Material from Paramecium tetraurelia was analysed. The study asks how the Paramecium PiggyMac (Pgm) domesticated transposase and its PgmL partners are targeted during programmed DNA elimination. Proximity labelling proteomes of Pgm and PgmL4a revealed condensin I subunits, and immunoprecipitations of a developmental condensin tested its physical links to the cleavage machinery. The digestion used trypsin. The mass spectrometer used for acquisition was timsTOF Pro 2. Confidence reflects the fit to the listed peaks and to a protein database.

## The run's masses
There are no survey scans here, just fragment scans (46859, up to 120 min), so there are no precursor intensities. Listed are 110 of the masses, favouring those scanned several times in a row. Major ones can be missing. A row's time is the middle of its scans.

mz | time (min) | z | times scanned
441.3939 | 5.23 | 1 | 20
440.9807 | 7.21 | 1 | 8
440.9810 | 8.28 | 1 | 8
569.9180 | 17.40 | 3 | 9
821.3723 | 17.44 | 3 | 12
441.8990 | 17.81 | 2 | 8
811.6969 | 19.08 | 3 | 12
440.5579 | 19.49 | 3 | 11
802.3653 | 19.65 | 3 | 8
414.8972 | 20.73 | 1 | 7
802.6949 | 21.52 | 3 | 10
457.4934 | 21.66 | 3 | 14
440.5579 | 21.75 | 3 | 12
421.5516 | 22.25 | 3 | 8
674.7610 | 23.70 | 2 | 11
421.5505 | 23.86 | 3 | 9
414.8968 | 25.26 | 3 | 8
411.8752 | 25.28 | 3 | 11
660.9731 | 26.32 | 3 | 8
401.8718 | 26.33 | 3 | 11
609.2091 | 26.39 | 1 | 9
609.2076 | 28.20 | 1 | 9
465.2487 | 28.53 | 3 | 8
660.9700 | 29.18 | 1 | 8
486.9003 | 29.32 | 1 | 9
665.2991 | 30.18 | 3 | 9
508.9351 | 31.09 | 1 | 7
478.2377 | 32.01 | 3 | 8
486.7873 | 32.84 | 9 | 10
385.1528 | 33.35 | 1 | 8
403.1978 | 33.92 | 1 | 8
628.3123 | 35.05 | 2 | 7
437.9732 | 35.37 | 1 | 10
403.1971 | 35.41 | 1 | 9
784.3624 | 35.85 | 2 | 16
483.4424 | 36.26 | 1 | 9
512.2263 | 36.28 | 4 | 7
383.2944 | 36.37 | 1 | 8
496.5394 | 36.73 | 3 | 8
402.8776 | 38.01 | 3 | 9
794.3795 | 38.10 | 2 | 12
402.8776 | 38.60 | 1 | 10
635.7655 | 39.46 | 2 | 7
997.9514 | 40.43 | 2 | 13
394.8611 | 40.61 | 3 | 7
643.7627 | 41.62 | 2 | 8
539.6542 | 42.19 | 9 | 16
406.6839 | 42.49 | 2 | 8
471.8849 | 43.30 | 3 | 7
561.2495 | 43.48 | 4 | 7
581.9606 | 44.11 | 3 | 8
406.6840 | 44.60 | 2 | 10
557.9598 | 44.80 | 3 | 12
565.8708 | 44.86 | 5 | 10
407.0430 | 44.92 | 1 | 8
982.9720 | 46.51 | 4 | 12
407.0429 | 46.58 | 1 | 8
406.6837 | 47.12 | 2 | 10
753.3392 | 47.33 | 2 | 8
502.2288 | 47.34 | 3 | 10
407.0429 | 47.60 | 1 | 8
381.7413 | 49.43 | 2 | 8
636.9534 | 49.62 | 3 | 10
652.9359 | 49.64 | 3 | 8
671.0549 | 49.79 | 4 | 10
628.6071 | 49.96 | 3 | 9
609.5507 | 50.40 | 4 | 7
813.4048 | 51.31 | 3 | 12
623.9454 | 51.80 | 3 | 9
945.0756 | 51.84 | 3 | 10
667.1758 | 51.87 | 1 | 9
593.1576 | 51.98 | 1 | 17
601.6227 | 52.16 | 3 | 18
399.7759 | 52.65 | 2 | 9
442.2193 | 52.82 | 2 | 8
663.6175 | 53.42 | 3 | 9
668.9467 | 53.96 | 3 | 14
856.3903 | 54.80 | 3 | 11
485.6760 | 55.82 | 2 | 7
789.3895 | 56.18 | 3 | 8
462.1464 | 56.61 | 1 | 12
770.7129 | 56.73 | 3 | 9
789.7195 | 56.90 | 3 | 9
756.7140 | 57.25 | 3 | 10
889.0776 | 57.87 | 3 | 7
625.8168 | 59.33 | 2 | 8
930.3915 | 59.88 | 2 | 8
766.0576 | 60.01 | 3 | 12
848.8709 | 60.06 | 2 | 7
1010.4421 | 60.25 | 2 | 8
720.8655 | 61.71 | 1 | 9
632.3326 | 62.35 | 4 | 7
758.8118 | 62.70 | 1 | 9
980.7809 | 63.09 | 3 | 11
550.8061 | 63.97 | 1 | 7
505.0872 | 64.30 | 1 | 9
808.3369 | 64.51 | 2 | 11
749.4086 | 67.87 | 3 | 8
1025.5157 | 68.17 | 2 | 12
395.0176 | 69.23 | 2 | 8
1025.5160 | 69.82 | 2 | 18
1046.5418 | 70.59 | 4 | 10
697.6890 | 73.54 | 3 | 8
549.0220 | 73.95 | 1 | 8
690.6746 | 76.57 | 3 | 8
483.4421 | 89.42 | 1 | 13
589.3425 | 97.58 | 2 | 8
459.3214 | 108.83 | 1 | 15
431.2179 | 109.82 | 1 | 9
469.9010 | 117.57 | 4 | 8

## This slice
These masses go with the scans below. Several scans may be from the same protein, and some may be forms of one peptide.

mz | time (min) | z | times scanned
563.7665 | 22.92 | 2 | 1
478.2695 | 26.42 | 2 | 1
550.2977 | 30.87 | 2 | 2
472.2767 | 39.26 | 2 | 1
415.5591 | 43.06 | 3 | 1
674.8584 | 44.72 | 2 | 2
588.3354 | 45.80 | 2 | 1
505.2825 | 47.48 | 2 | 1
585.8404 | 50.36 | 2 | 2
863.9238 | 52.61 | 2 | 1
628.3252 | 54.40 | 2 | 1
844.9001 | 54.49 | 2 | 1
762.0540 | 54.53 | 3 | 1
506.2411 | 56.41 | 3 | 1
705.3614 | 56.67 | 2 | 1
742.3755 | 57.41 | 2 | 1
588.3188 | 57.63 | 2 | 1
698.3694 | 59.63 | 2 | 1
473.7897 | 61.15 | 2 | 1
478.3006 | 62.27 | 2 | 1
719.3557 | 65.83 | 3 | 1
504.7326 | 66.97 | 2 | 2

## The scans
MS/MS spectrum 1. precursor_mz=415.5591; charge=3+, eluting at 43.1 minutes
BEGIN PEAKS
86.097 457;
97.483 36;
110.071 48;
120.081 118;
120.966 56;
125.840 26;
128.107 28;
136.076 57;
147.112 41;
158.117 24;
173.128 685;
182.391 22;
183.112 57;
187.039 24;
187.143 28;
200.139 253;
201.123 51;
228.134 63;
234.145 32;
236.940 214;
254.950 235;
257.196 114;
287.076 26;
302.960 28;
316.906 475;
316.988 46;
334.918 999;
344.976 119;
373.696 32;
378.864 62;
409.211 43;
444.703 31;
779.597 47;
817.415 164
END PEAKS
Match: SINIAHDFISK [65%]
Peak identities: 173.128 a2 | 86.097 immonium L/I | 817.415 y7 | 120.081 immonium F | 183.112 b2-H2O | 201.123 b2 | 110.071 immonium H | 409.211 y7²⁺ | 147.112 y1 | 373.696 y6²⁺ | 234.145 y2

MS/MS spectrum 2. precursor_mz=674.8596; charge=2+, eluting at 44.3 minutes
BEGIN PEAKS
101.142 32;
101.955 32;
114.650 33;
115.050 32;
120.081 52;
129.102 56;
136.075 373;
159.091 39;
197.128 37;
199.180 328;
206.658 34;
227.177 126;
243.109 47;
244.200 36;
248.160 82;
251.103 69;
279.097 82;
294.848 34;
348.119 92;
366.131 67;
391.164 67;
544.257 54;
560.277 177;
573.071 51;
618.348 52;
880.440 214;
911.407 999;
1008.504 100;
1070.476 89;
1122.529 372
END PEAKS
Match: IINQFDQEITK [99%]
Peak identities: 1122.529 y9 | 199.180 a2 | 880.440 y7 | 227.177 b2 | 1008.504 y8 | 248.160 y2 | 391.164 internal-QFD | 129.102 y1-H2O | 120.081 immonium F | 618.348 y5

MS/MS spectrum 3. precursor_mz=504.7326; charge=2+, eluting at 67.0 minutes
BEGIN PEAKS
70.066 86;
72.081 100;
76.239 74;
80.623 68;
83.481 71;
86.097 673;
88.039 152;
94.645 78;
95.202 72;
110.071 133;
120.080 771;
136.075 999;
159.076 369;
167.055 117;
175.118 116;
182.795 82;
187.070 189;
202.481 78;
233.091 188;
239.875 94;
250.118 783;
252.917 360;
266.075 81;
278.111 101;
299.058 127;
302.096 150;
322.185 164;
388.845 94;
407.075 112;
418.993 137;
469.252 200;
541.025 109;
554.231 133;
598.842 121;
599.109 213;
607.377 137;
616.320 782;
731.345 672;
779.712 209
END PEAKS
Match: NYDFFFR [99%]
Peak identities: 136.075 immonium Y | 250.118 a2 | 616.320 y4 | 120.080 immonium F | 731.345 y5 | 469.252 y3 | 322.185 y2 | 88.039 immonium D | 175.118 y1 | 278.111 b2

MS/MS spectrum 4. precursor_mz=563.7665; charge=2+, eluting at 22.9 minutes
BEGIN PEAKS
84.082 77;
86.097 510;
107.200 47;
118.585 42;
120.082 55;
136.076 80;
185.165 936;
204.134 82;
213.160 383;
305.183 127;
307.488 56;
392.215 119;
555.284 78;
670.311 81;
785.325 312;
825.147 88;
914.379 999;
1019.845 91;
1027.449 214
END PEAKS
Match: VLEDDYSTGK [99%]
Peak identities: 914.379 y8 | 185.165 a2 | 86.097 immonium L/I | 213.160 b2 | 785.325 y7 | 1027.449 y9 | 305.183 y3 | 392.215 y4 | 204.134 y2 | 670.311 y6 | 136.076 immonium Y | 555.284 y5 | 84.082 immonium K-NH3

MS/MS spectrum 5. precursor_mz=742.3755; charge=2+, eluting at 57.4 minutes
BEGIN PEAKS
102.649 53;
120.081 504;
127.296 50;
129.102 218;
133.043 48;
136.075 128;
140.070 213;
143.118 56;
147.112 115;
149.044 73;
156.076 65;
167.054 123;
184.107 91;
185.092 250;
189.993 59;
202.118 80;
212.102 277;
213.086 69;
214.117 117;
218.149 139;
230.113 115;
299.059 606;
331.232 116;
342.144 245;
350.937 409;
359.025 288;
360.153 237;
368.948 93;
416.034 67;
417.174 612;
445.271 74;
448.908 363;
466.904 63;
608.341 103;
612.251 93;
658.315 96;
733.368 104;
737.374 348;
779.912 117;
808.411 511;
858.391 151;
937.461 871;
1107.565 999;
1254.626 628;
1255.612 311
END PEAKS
Match: QTFGLEAEYNLAK [99%]
Peak identities: 1107.565 y10 | 937.461 y8 | 1254.626 y11 | 417.174 b4-NH3 | 808.411 y7 | 120.081 immonium F | 737.374 y6 | 212.102 b2-H2O | 360.153 b3-NH3 | 129.102 y1-H2O | 858.391 b8-H2O | 218.149 y2 | 136.075 immonium Y | 331.232 y3 | 147.112 y1 | 230.113 b2 | 733.368 precursor-H2O²⁺ | 608.341 y5 | 658.315 b6-H2O | 202.118 a2 | 445.271 y4 | 213.086 b2-NH3

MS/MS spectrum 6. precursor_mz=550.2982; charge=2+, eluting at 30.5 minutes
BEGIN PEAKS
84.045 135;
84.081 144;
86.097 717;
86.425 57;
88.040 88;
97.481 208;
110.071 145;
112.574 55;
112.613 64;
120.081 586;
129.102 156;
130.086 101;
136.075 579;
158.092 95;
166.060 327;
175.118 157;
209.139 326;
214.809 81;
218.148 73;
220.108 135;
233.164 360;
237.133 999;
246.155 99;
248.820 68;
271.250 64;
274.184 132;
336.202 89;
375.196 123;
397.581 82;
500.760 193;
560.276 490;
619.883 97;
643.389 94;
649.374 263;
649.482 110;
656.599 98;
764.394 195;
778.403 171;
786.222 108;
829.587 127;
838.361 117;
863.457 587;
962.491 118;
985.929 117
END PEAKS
Match: VHVDFGQVAK [99%]
Peak identities: 237.133 b2 | 863.457 y8 | 120.081 immonium F | 209.139 a2 | 649.374 y6 | 764.394 y7 | 500.760 y9²⁺ | 129.102 y1-H2O | 110.071 immonium H | 84.081 immonium K-NH3 | 84.045 immonium Q-NH3 | 130.086 y1-NH3 | 336.202 b3 | 88.040 immonium D | 218.148 y2

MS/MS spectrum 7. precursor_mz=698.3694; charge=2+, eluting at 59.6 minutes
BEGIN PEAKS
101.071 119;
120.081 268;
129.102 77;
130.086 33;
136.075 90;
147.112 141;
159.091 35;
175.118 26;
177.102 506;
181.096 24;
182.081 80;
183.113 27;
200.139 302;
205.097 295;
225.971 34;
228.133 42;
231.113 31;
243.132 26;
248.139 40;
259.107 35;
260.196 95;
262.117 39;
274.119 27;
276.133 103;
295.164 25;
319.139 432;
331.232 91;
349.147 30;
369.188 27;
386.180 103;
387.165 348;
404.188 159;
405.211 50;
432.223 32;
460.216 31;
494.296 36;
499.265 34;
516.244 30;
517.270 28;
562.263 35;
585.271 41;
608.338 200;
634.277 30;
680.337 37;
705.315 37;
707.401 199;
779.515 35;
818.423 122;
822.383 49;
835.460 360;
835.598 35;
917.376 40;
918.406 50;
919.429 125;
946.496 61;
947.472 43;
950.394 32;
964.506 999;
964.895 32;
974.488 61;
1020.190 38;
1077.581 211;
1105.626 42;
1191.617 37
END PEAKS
Match: GFNIEQVNYAIK [99%]
Peak identities: 964.506 y8 | 177.102 a2 | 319.139 b3 | 835.460 y7 | 200.139 internal-NI-CO | 205.097 b2 | 120.081 immonium F | 1077.581 y9 | 608.338 y5 | 707.401 y6 | 147.112 y1 | 101.071 immonium Q | 260.196 y2 | 331.232 y3 | 136.075 immonium Y | 129.102 y1-H2O | 946.496 y8-H2O | 947.472 y8-NH3 | 228.133 internal-NI | 262.117 internal-FN | 1191.617 y10 | 494.296 y4 | 130.086 y1-NH3 | 432.223 b4 | 349.147 internal-NYA | 243.132 internal-IE

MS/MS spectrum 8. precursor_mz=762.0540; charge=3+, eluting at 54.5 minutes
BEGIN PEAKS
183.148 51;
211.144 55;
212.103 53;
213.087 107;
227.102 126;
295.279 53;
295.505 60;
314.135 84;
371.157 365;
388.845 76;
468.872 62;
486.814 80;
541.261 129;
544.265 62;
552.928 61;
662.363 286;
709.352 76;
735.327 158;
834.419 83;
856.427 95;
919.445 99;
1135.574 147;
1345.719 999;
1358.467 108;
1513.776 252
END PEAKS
Match: (ac)-STPESLNPAPLTSLGDHSYKK [90%]
Peak identities: 1345.719 y12 | 662.363 y5 | 1513.776 y14 | 1135.574 y10 | 541.261 internal-PESLN | 227.102 internal-PE | 213.087 b2-H2O | 314.135 internal-PES | 834.419 y7 | 211.144 internal-PL | 212.103 internal-NP | 183.148 internal-PL-CO

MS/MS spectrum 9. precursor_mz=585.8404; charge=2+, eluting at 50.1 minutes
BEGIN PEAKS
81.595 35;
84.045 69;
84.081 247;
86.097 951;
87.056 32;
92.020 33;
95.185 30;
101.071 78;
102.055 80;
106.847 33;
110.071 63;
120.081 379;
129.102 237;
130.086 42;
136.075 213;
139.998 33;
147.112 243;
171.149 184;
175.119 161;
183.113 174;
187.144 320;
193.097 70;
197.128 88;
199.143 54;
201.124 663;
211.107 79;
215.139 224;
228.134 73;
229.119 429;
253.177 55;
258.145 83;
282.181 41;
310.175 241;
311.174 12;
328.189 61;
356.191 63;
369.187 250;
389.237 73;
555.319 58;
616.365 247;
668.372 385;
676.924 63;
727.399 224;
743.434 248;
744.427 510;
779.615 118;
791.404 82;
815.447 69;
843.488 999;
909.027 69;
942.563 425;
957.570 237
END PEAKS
Match: EVVVQNILEK [99%]
Peak identities: 843.488 y7 | 86.097 immonium L/I | 201.124 a2 | 744.427 y6 | 229.119 b2 | 942.563 y8 | 84.081 immonium K-NH3 | 616.365 y5 | 147.112 y1 | 310.175 b3-H2O | 129.102 y1-H2O | 727.399 y6-NH3 | 171.149 internal-VV-CO | 258.145 y2-H2O | 102.055 a1 | 211.107 b2-H2O | 101.071 immonium Q | 228.134 internal-VQ | 389.237 y3 | 84.045 immonium E-H2O | 356.191 internal-QNI | 328.189 b3 | 555.319 b5 | 199.143 internal-VV | 130.086 y1-NH3 | 87.056 immonium N

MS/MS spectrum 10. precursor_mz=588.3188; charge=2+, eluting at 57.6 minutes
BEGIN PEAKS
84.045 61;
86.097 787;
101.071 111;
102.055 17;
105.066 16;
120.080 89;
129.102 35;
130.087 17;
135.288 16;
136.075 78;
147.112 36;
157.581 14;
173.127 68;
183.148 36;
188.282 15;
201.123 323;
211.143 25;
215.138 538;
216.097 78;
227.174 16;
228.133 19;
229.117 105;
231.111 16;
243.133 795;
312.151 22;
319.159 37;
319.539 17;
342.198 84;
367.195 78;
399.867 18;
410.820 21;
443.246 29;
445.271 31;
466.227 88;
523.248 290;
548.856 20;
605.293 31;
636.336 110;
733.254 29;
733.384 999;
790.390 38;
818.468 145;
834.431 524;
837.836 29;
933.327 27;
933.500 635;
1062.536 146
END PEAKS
Match: IEVTPLGFGDK [99%]
Peak identities: 733.384 y7 | 243.133 b2 | 86.097 immonium L/I | 933.500 y9 | 215.138 a2 | 834.431 y8 | 201.123 internal-VT | 523.248 y5 | 1062.536 y10 | 636.336 y6 | 229.117 internal-EV | 120.080 immonium F | 466.227 y4 | 342.198 b3 | 367.195 y7²⁺ | 173.127 internal-VT-CO | 84.045 immonium E-H2O | 319.159 y3 | 183.148 internal-PL-CO | 147.112 y1 | 129.102 y1-H2O | 443.246 b4 | 211.143 internal-PL | 130.087 y1-NH3 | 102.055 immonium E

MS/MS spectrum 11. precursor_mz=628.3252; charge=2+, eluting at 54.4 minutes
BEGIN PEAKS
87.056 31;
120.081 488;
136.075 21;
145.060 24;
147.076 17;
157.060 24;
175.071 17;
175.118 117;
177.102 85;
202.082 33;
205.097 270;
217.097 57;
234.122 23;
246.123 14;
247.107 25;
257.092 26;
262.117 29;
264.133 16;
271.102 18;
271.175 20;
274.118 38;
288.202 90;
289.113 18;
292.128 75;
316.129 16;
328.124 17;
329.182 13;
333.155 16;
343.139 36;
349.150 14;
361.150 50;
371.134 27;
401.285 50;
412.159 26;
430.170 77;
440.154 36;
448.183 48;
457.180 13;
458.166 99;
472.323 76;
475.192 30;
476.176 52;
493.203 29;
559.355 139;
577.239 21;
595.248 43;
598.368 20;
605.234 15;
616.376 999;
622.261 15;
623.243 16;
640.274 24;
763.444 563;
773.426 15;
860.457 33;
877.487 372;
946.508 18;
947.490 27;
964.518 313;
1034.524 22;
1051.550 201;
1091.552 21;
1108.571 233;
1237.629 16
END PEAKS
Match: FGSSNFGSAILR [99%]
Peak identities: 616.376 y6 | 763.444 y7 | 120.081 immonium F | 877.487 y8 | 964.518 y9 | 205.097 b2 | 1108.571 y11 | 1051.550 y10 | 559.355 y5 | 175.118 y1 | 288.202 y2 | 177.102 a2 | 472.323 y4 | 292.128 b3 | 476.176 b5-NH3 | 361.150 b4-H2O | 401.285 y3 | 274.118 b3-H2O | 202.082 internal-SN | 860.457 y8-NH3 | 87.056 immonium N | 475.192 b5-H2O | 262.117 internal-NF | 493.203 b5 | 947.490 y9-NH3 | 640.274 b6 | 157.060 internal-SS-H2O | 145.060 internal-GS | 234.122 internal-NF-CO | 1034.524 y10-NH3 | 1091.552 y11-NH3 | 271.175 y2-NH3 | 598.368 y6-H2O | 946.508 y9-H2O | 289.113 internal-SSN | 271.102 internal-SSN-H2O | 147.076 internal-SS-CO | 175.071 internal-SS | 623.243 b6-NH3 | 264.133 a3 | 622.261 b6-H2O | 349.150 internal-SNF | 329.182 internal-GSAI

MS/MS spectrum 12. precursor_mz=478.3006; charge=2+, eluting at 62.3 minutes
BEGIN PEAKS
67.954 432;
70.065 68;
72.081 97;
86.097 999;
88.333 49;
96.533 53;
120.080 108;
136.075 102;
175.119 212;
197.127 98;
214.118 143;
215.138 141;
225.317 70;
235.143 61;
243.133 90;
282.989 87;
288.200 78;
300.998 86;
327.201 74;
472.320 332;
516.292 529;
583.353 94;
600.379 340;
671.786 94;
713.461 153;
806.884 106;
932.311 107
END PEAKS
Match: ELLQAILR [99%]
Peak identities: 86.097 immonium L/I | 600.379 y5 | 472.320 y4 | 175.119 y1 | 713.461 y6 | 215.138 a2 | 583.353 y5-NH3 | 243.133 b2 | 288.200 y2

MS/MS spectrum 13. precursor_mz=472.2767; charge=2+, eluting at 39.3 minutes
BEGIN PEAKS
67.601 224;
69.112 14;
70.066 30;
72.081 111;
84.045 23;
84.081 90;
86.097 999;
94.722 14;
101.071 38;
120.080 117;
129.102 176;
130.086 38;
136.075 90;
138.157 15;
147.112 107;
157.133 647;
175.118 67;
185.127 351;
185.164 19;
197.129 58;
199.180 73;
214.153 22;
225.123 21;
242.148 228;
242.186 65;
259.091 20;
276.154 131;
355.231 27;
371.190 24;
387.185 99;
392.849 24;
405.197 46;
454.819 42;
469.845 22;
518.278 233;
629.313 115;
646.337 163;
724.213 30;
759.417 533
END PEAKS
Match: ALLQIEEK [99%]
Peak identities: 86.097 immonium L/I | 157.133 a2 | 759.417 y6 | 185.127 b2 | 518.278 y4 | 242.148 internal-LQ | 129.102 y1-H2O | 646.337 y5 | 276.154 y2 | 629.313 y5-NH3 | 147.112 y1 | 387.185 y3-H2O | 84.081 immonium K-NH3 | 405.197 y3 | 130.086 y1-NH3 | 101.071 immonium Q | 355.231 internal-LLQ | 371.190 internal-QIE | 84.045 immonium E-H2O | 214.153 internal-LQ-CO | 259.091 internal-EE

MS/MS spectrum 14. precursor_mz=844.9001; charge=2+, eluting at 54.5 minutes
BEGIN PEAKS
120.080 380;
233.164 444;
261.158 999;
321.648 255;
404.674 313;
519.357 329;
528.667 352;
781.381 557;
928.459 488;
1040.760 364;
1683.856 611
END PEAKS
Match: IFENQEFGTFNTNK [60%]
Peak identities: 261.158 b2 | 781.381 y7 | 928.459 y8 | 233.164 a2 | 120.080 immonium F

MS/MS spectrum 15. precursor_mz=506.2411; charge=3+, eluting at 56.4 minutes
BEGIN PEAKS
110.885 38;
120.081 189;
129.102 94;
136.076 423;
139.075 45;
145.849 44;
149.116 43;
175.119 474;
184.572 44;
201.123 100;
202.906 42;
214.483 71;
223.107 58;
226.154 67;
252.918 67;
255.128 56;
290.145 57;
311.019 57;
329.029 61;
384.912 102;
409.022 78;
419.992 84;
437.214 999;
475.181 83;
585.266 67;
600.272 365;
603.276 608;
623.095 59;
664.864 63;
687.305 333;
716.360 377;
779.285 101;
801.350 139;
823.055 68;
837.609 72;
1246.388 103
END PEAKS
Match: KPFDDINSYFDR [99%]
Peak identities: 437.214 y3 | 603.276 b5 | 175.119 y1 | 136.076 immonium Y | 716.360 b6 | 600.272 y4 | 687.305 y5 | 120.081 immonium F | 801.350 y6 | 475.181 internal-PFDD | 226.154 b2 | 585.266 b5-H2O | 290.145 y2

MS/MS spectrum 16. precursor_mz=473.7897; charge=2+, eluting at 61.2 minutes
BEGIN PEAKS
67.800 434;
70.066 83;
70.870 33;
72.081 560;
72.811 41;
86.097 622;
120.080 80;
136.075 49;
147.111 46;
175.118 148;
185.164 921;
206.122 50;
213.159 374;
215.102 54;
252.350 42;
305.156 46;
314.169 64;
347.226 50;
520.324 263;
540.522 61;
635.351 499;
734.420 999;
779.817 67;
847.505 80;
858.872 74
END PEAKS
Match: VLVDVVFR [95%]
Peak identities: 734.420 y6 | 185.164 a2 | 86.097 immonium L/I | 72.081 immonium V | 635.351 y5 | 213.159 b2 | 520.324 y4 | 175.118 y1 | 120.080 immonium F | 847.505 y7 | 314.169 internal-VDV | 215.102 internal-VD

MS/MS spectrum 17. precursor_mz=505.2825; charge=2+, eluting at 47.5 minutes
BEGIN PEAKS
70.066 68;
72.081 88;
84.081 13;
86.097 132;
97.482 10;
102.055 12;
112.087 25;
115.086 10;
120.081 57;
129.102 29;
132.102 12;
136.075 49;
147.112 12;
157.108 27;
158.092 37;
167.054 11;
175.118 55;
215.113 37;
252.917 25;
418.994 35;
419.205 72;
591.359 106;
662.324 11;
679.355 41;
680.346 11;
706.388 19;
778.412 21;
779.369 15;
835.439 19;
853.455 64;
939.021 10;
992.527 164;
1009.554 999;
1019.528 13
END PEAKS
Match: RFDFLVGR [99%]
Peak identities: 1009.554 precursor | 86.097 immonium L/I | 591.359 y5 | 72.081 immonium V | 419.205 b3 | 853.455 y7 | 120.081 immonium F | 175.118 y1 | 679.355 b5 | 215.113 y2-NH3 | 158.092 y1-NH3 | 157.108 y1-H2O | 112.087 immonium R-NH3 | 778.412 b6 | 706.388 y6 | 835.439 b7 | 662.324 b5-NH3

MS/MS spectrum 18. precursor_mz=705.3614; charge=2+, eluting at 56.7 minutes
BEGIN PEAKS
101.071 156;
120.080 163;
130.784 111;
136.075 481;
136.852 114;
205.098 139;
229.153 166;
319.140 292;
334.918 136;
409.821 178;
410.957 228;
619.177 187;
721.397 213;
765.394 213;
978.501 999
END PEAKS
Match: GFNIEQVNYAVR [90%]
Peak identities: 978.501 y8 | 136.075 immonium Y | 319.140 b3 | 721.397 y6 | 120.080 immonium F | 101.071 immonium Q | 205.098 b2

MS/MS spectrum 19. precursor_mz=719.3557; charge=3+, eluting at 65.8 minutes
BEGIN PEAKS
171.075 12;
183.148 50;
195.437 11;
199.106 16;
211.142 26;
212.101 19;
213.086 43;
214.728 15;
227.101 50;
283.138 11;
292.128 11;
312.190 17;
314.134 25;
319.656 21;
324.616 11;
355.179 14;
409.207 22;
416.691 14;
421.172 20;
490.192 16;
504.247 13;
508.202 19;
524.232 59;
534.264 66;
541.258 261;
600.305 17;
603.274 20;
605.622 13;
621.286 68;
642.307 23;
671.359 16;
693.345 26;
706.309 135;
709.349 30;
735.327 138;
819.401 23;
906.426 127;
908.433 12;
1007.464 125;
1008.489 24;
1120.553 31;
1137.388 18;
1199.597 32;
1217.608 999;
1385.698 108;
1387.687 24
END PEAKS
Against scan 8, the neutral mass is about 128.09 Da lighter. Moved by the same mass: scan 8's y5 to 534.264 (y4 here), y7 to 706.309 (y6 here), y10 to 1007.464 (y9 here), y12 to 1217.608 (y11 here), y14 to 1385.698 (y13 here).
Match: (ac)-STPESLNPAPLTSLGDHSYK [90%]
Peak identities: 1217.608 y11 | 541.258 internal-PESLN | 706.309 y6 | 906.426 y8 | 1007.464 y9 | 1385.698 y13 | 534.264 y4 | 183.148 internal-PL-CO | 227.101 internal-PE | 213.086 b2-H2O | 1199.597 y11-H2O | 1120.553 y10 | 211.142 internal-PL | 693.345 y13²⁺ | 314.134 internal-PES | 819.401 y7 | 212.101 internal-NP | 312.190 internal-PLT | 600.305 y11-H2O²⁺ | 199.106 y3²⁺ | 504.247 y9²⁺ | 283.138 internal-NPA

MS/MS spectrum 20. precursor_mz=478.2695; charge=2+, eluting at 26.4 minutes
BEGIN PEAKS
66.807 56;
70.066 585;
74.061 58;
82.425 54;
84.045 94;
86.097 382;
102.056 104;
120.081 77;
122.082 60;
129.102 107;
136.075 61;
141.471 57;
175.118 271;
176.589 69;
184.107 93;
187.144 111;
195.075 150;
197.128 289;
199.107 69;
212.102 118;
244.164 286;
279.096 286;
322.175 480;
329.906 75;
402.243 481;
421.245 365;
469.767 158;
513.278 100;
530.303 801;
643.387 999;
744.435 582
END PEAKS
Match: NPTLQNLR [99%]
Peak identities: 643.387 y5 | 530.303 y4 | 70.066 immonium P | 744.435 y6 | 402.243 y3 | 86.097 immonium L/I | 421.245 y7²⁺ | 175.118 y1 | 195.075 b2-NH3 | 212.102 b2 | 513.278 y4-NH3 | 84.045 immonium Q-NH3 | 184.107 a2 | 199.107 internal-PT | 74.061 immonium T

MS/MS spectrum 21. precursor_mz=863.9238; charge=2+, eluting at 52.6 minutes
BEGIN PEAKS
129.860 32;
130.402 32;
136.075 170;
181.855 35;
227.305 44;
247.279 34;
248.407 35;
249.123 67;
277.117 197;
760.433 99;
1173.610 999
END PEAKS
Match: FEYNPTNTTVNALSR [60%]
Peak identities: 1173.610 y11 | 277.117 b2 | 136.075 immonium Y | 760.433 y7 | 249.123 a2

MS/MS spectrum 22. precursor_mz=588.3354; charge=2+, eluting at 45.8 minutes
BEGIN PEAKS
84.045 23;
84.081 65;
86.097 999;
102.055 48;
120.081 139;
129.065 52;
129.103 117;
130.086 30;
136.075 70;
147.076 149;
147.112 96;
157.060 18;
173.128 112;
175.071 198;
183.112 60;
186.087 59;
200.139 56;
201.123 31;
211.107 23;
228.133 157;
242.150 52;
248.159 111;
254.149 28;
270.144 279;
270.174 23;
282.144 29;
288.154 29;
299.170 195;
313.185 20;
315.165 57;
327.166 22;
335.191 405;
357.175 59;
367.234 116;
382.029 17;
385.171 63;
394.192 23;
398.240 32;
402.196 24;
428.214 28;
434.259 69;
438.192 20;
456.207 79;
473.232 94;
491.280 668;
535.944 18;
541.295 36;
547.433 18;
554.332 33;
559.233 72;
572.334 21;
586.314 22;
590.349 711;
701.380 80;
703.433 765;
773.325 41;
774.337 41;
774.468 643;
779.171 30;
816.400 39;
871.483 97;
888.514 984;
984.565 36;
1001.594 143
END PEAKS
Match: SSLNALVGVSTK [99%]
Peak identities: 86.097 immonium L/I | 888.514 y9 | 703.433 y7 | 590.349 y6 | 491.280 y5 | 774.468 y8 | 335.191 y3 | 270.144 b3-H2O | 175.071 b2 | 299.170 internal-LNA | 228.133 internal-LN | 147.076 a2 | 1001.594 y10 | 129.103 y1-H2O | 173.128 internal-SL-CO | 248.159 y2 | 871.483 y9-NH3 | 147.112 y1 | 473.232 b5 | 456.207 b5-NH3 | 434.259 y4 | 84.081 immonium K-NH3 | 385.171 b4-NH3 | 183.112 internal-SL-H2O | 186.087 internal-NA | 315.165 internal-SLN | 200.139 internal-LN-CO | 984.565 y10-NH3 | 398.240 internal-NALV | 201.123 internal-SL | 130.086 y1-NH3 | 288.154 b3 | 402.196 b4 | 586.314 b6 | 572.334 y6-H2O | 157.060 b2-H2O

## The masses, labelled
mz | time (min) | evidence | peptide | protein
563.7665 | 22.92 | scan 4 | VLEDDYSTGK | KdC3
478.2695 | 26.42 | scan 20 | NPTLQNLR | Uncharacterized protein (A0D5H9)
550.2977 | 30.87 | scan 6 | VHVDFGQVAK | KdC3
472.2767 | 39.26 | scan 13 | ALLQIEEK | Uncharacterized protein (A0D5H9)
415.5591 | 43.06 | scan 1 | SINIAHDFISK (uncertain) | Uncharacterized protein (A0D5H9), if the peptide is right
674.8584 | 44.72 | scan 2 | IINQFDQEITK | Uncharacterized protein (A0D5H9)
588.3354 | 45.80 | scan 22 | SSLNALVGVSTK | KdC3
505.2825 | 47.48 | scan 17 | RFDFLVGR | KdC3
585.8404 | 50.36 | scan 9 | EVVVQNILEK | Uncharacterized protein (A0D5H9)
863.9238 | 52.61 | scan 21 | FEYNPTNTTVNALSR (uncertain) | KdC3, if the peptide is right
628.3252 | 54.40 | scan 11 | FGSSNFGSAILR | KdC3
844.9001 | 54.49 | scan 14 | IFENQEFGTFNTNK (uncertain) | Uncharacterized protein (A0D5H9), if the peptide is right
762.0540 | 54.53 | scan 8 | (ac)-STPESLNPAPLTSLGDHSYKK | KdC3
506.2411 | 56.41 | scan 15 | KPFDDINSYFDR | Uncharacterized protein (A0D5H9)
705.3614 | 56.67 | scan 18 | GFNIEQVNYAVR | a variant or close relative of Uncharacterized protein (A0D5H9)
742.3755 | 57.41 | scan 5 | QTFGLEAEYNLAK | KdC3
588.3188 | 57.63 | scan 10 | IEVTPLGFGDK | Uncharacterized protein (A0D5H9)
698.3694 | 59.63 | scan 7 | GFNIEQVNYAIK | Uncharacterized protein (A0D5H9)
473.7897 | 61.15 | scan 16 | VLVDVVFR | KdC3
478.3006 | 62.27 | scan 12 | ELLQAILR | Uncharacterized protein (A0D5H9)
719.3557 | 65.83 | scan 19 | (ac)-STPESLNPAPLTSLGDHSYK | KdC3
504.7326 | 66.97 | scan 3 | NYDFFFR | KdC3

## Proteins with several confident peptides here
- Scans 2, 7, 9, 10, 12, 13, 15, 18 and 20: 9 peptides of Uncharacterized protein (GSPATT00039279001, A0D5H9) or of its close relatives. Scans 1 and 14 may belong here too.
- Scans 3, 4, 5, 6, 8, 11, 16, 17, 19 and 22: 10 peptides of Chromosome undetermined scaffold_95, whole genome shotgun sequence (KdC3, Q3SE04). These scans cover residues 2-32, 86-95, 110-121, 177-184, 188-194, 214-221 and 225-249 of its 311 residues. Scan 21 may belong here too.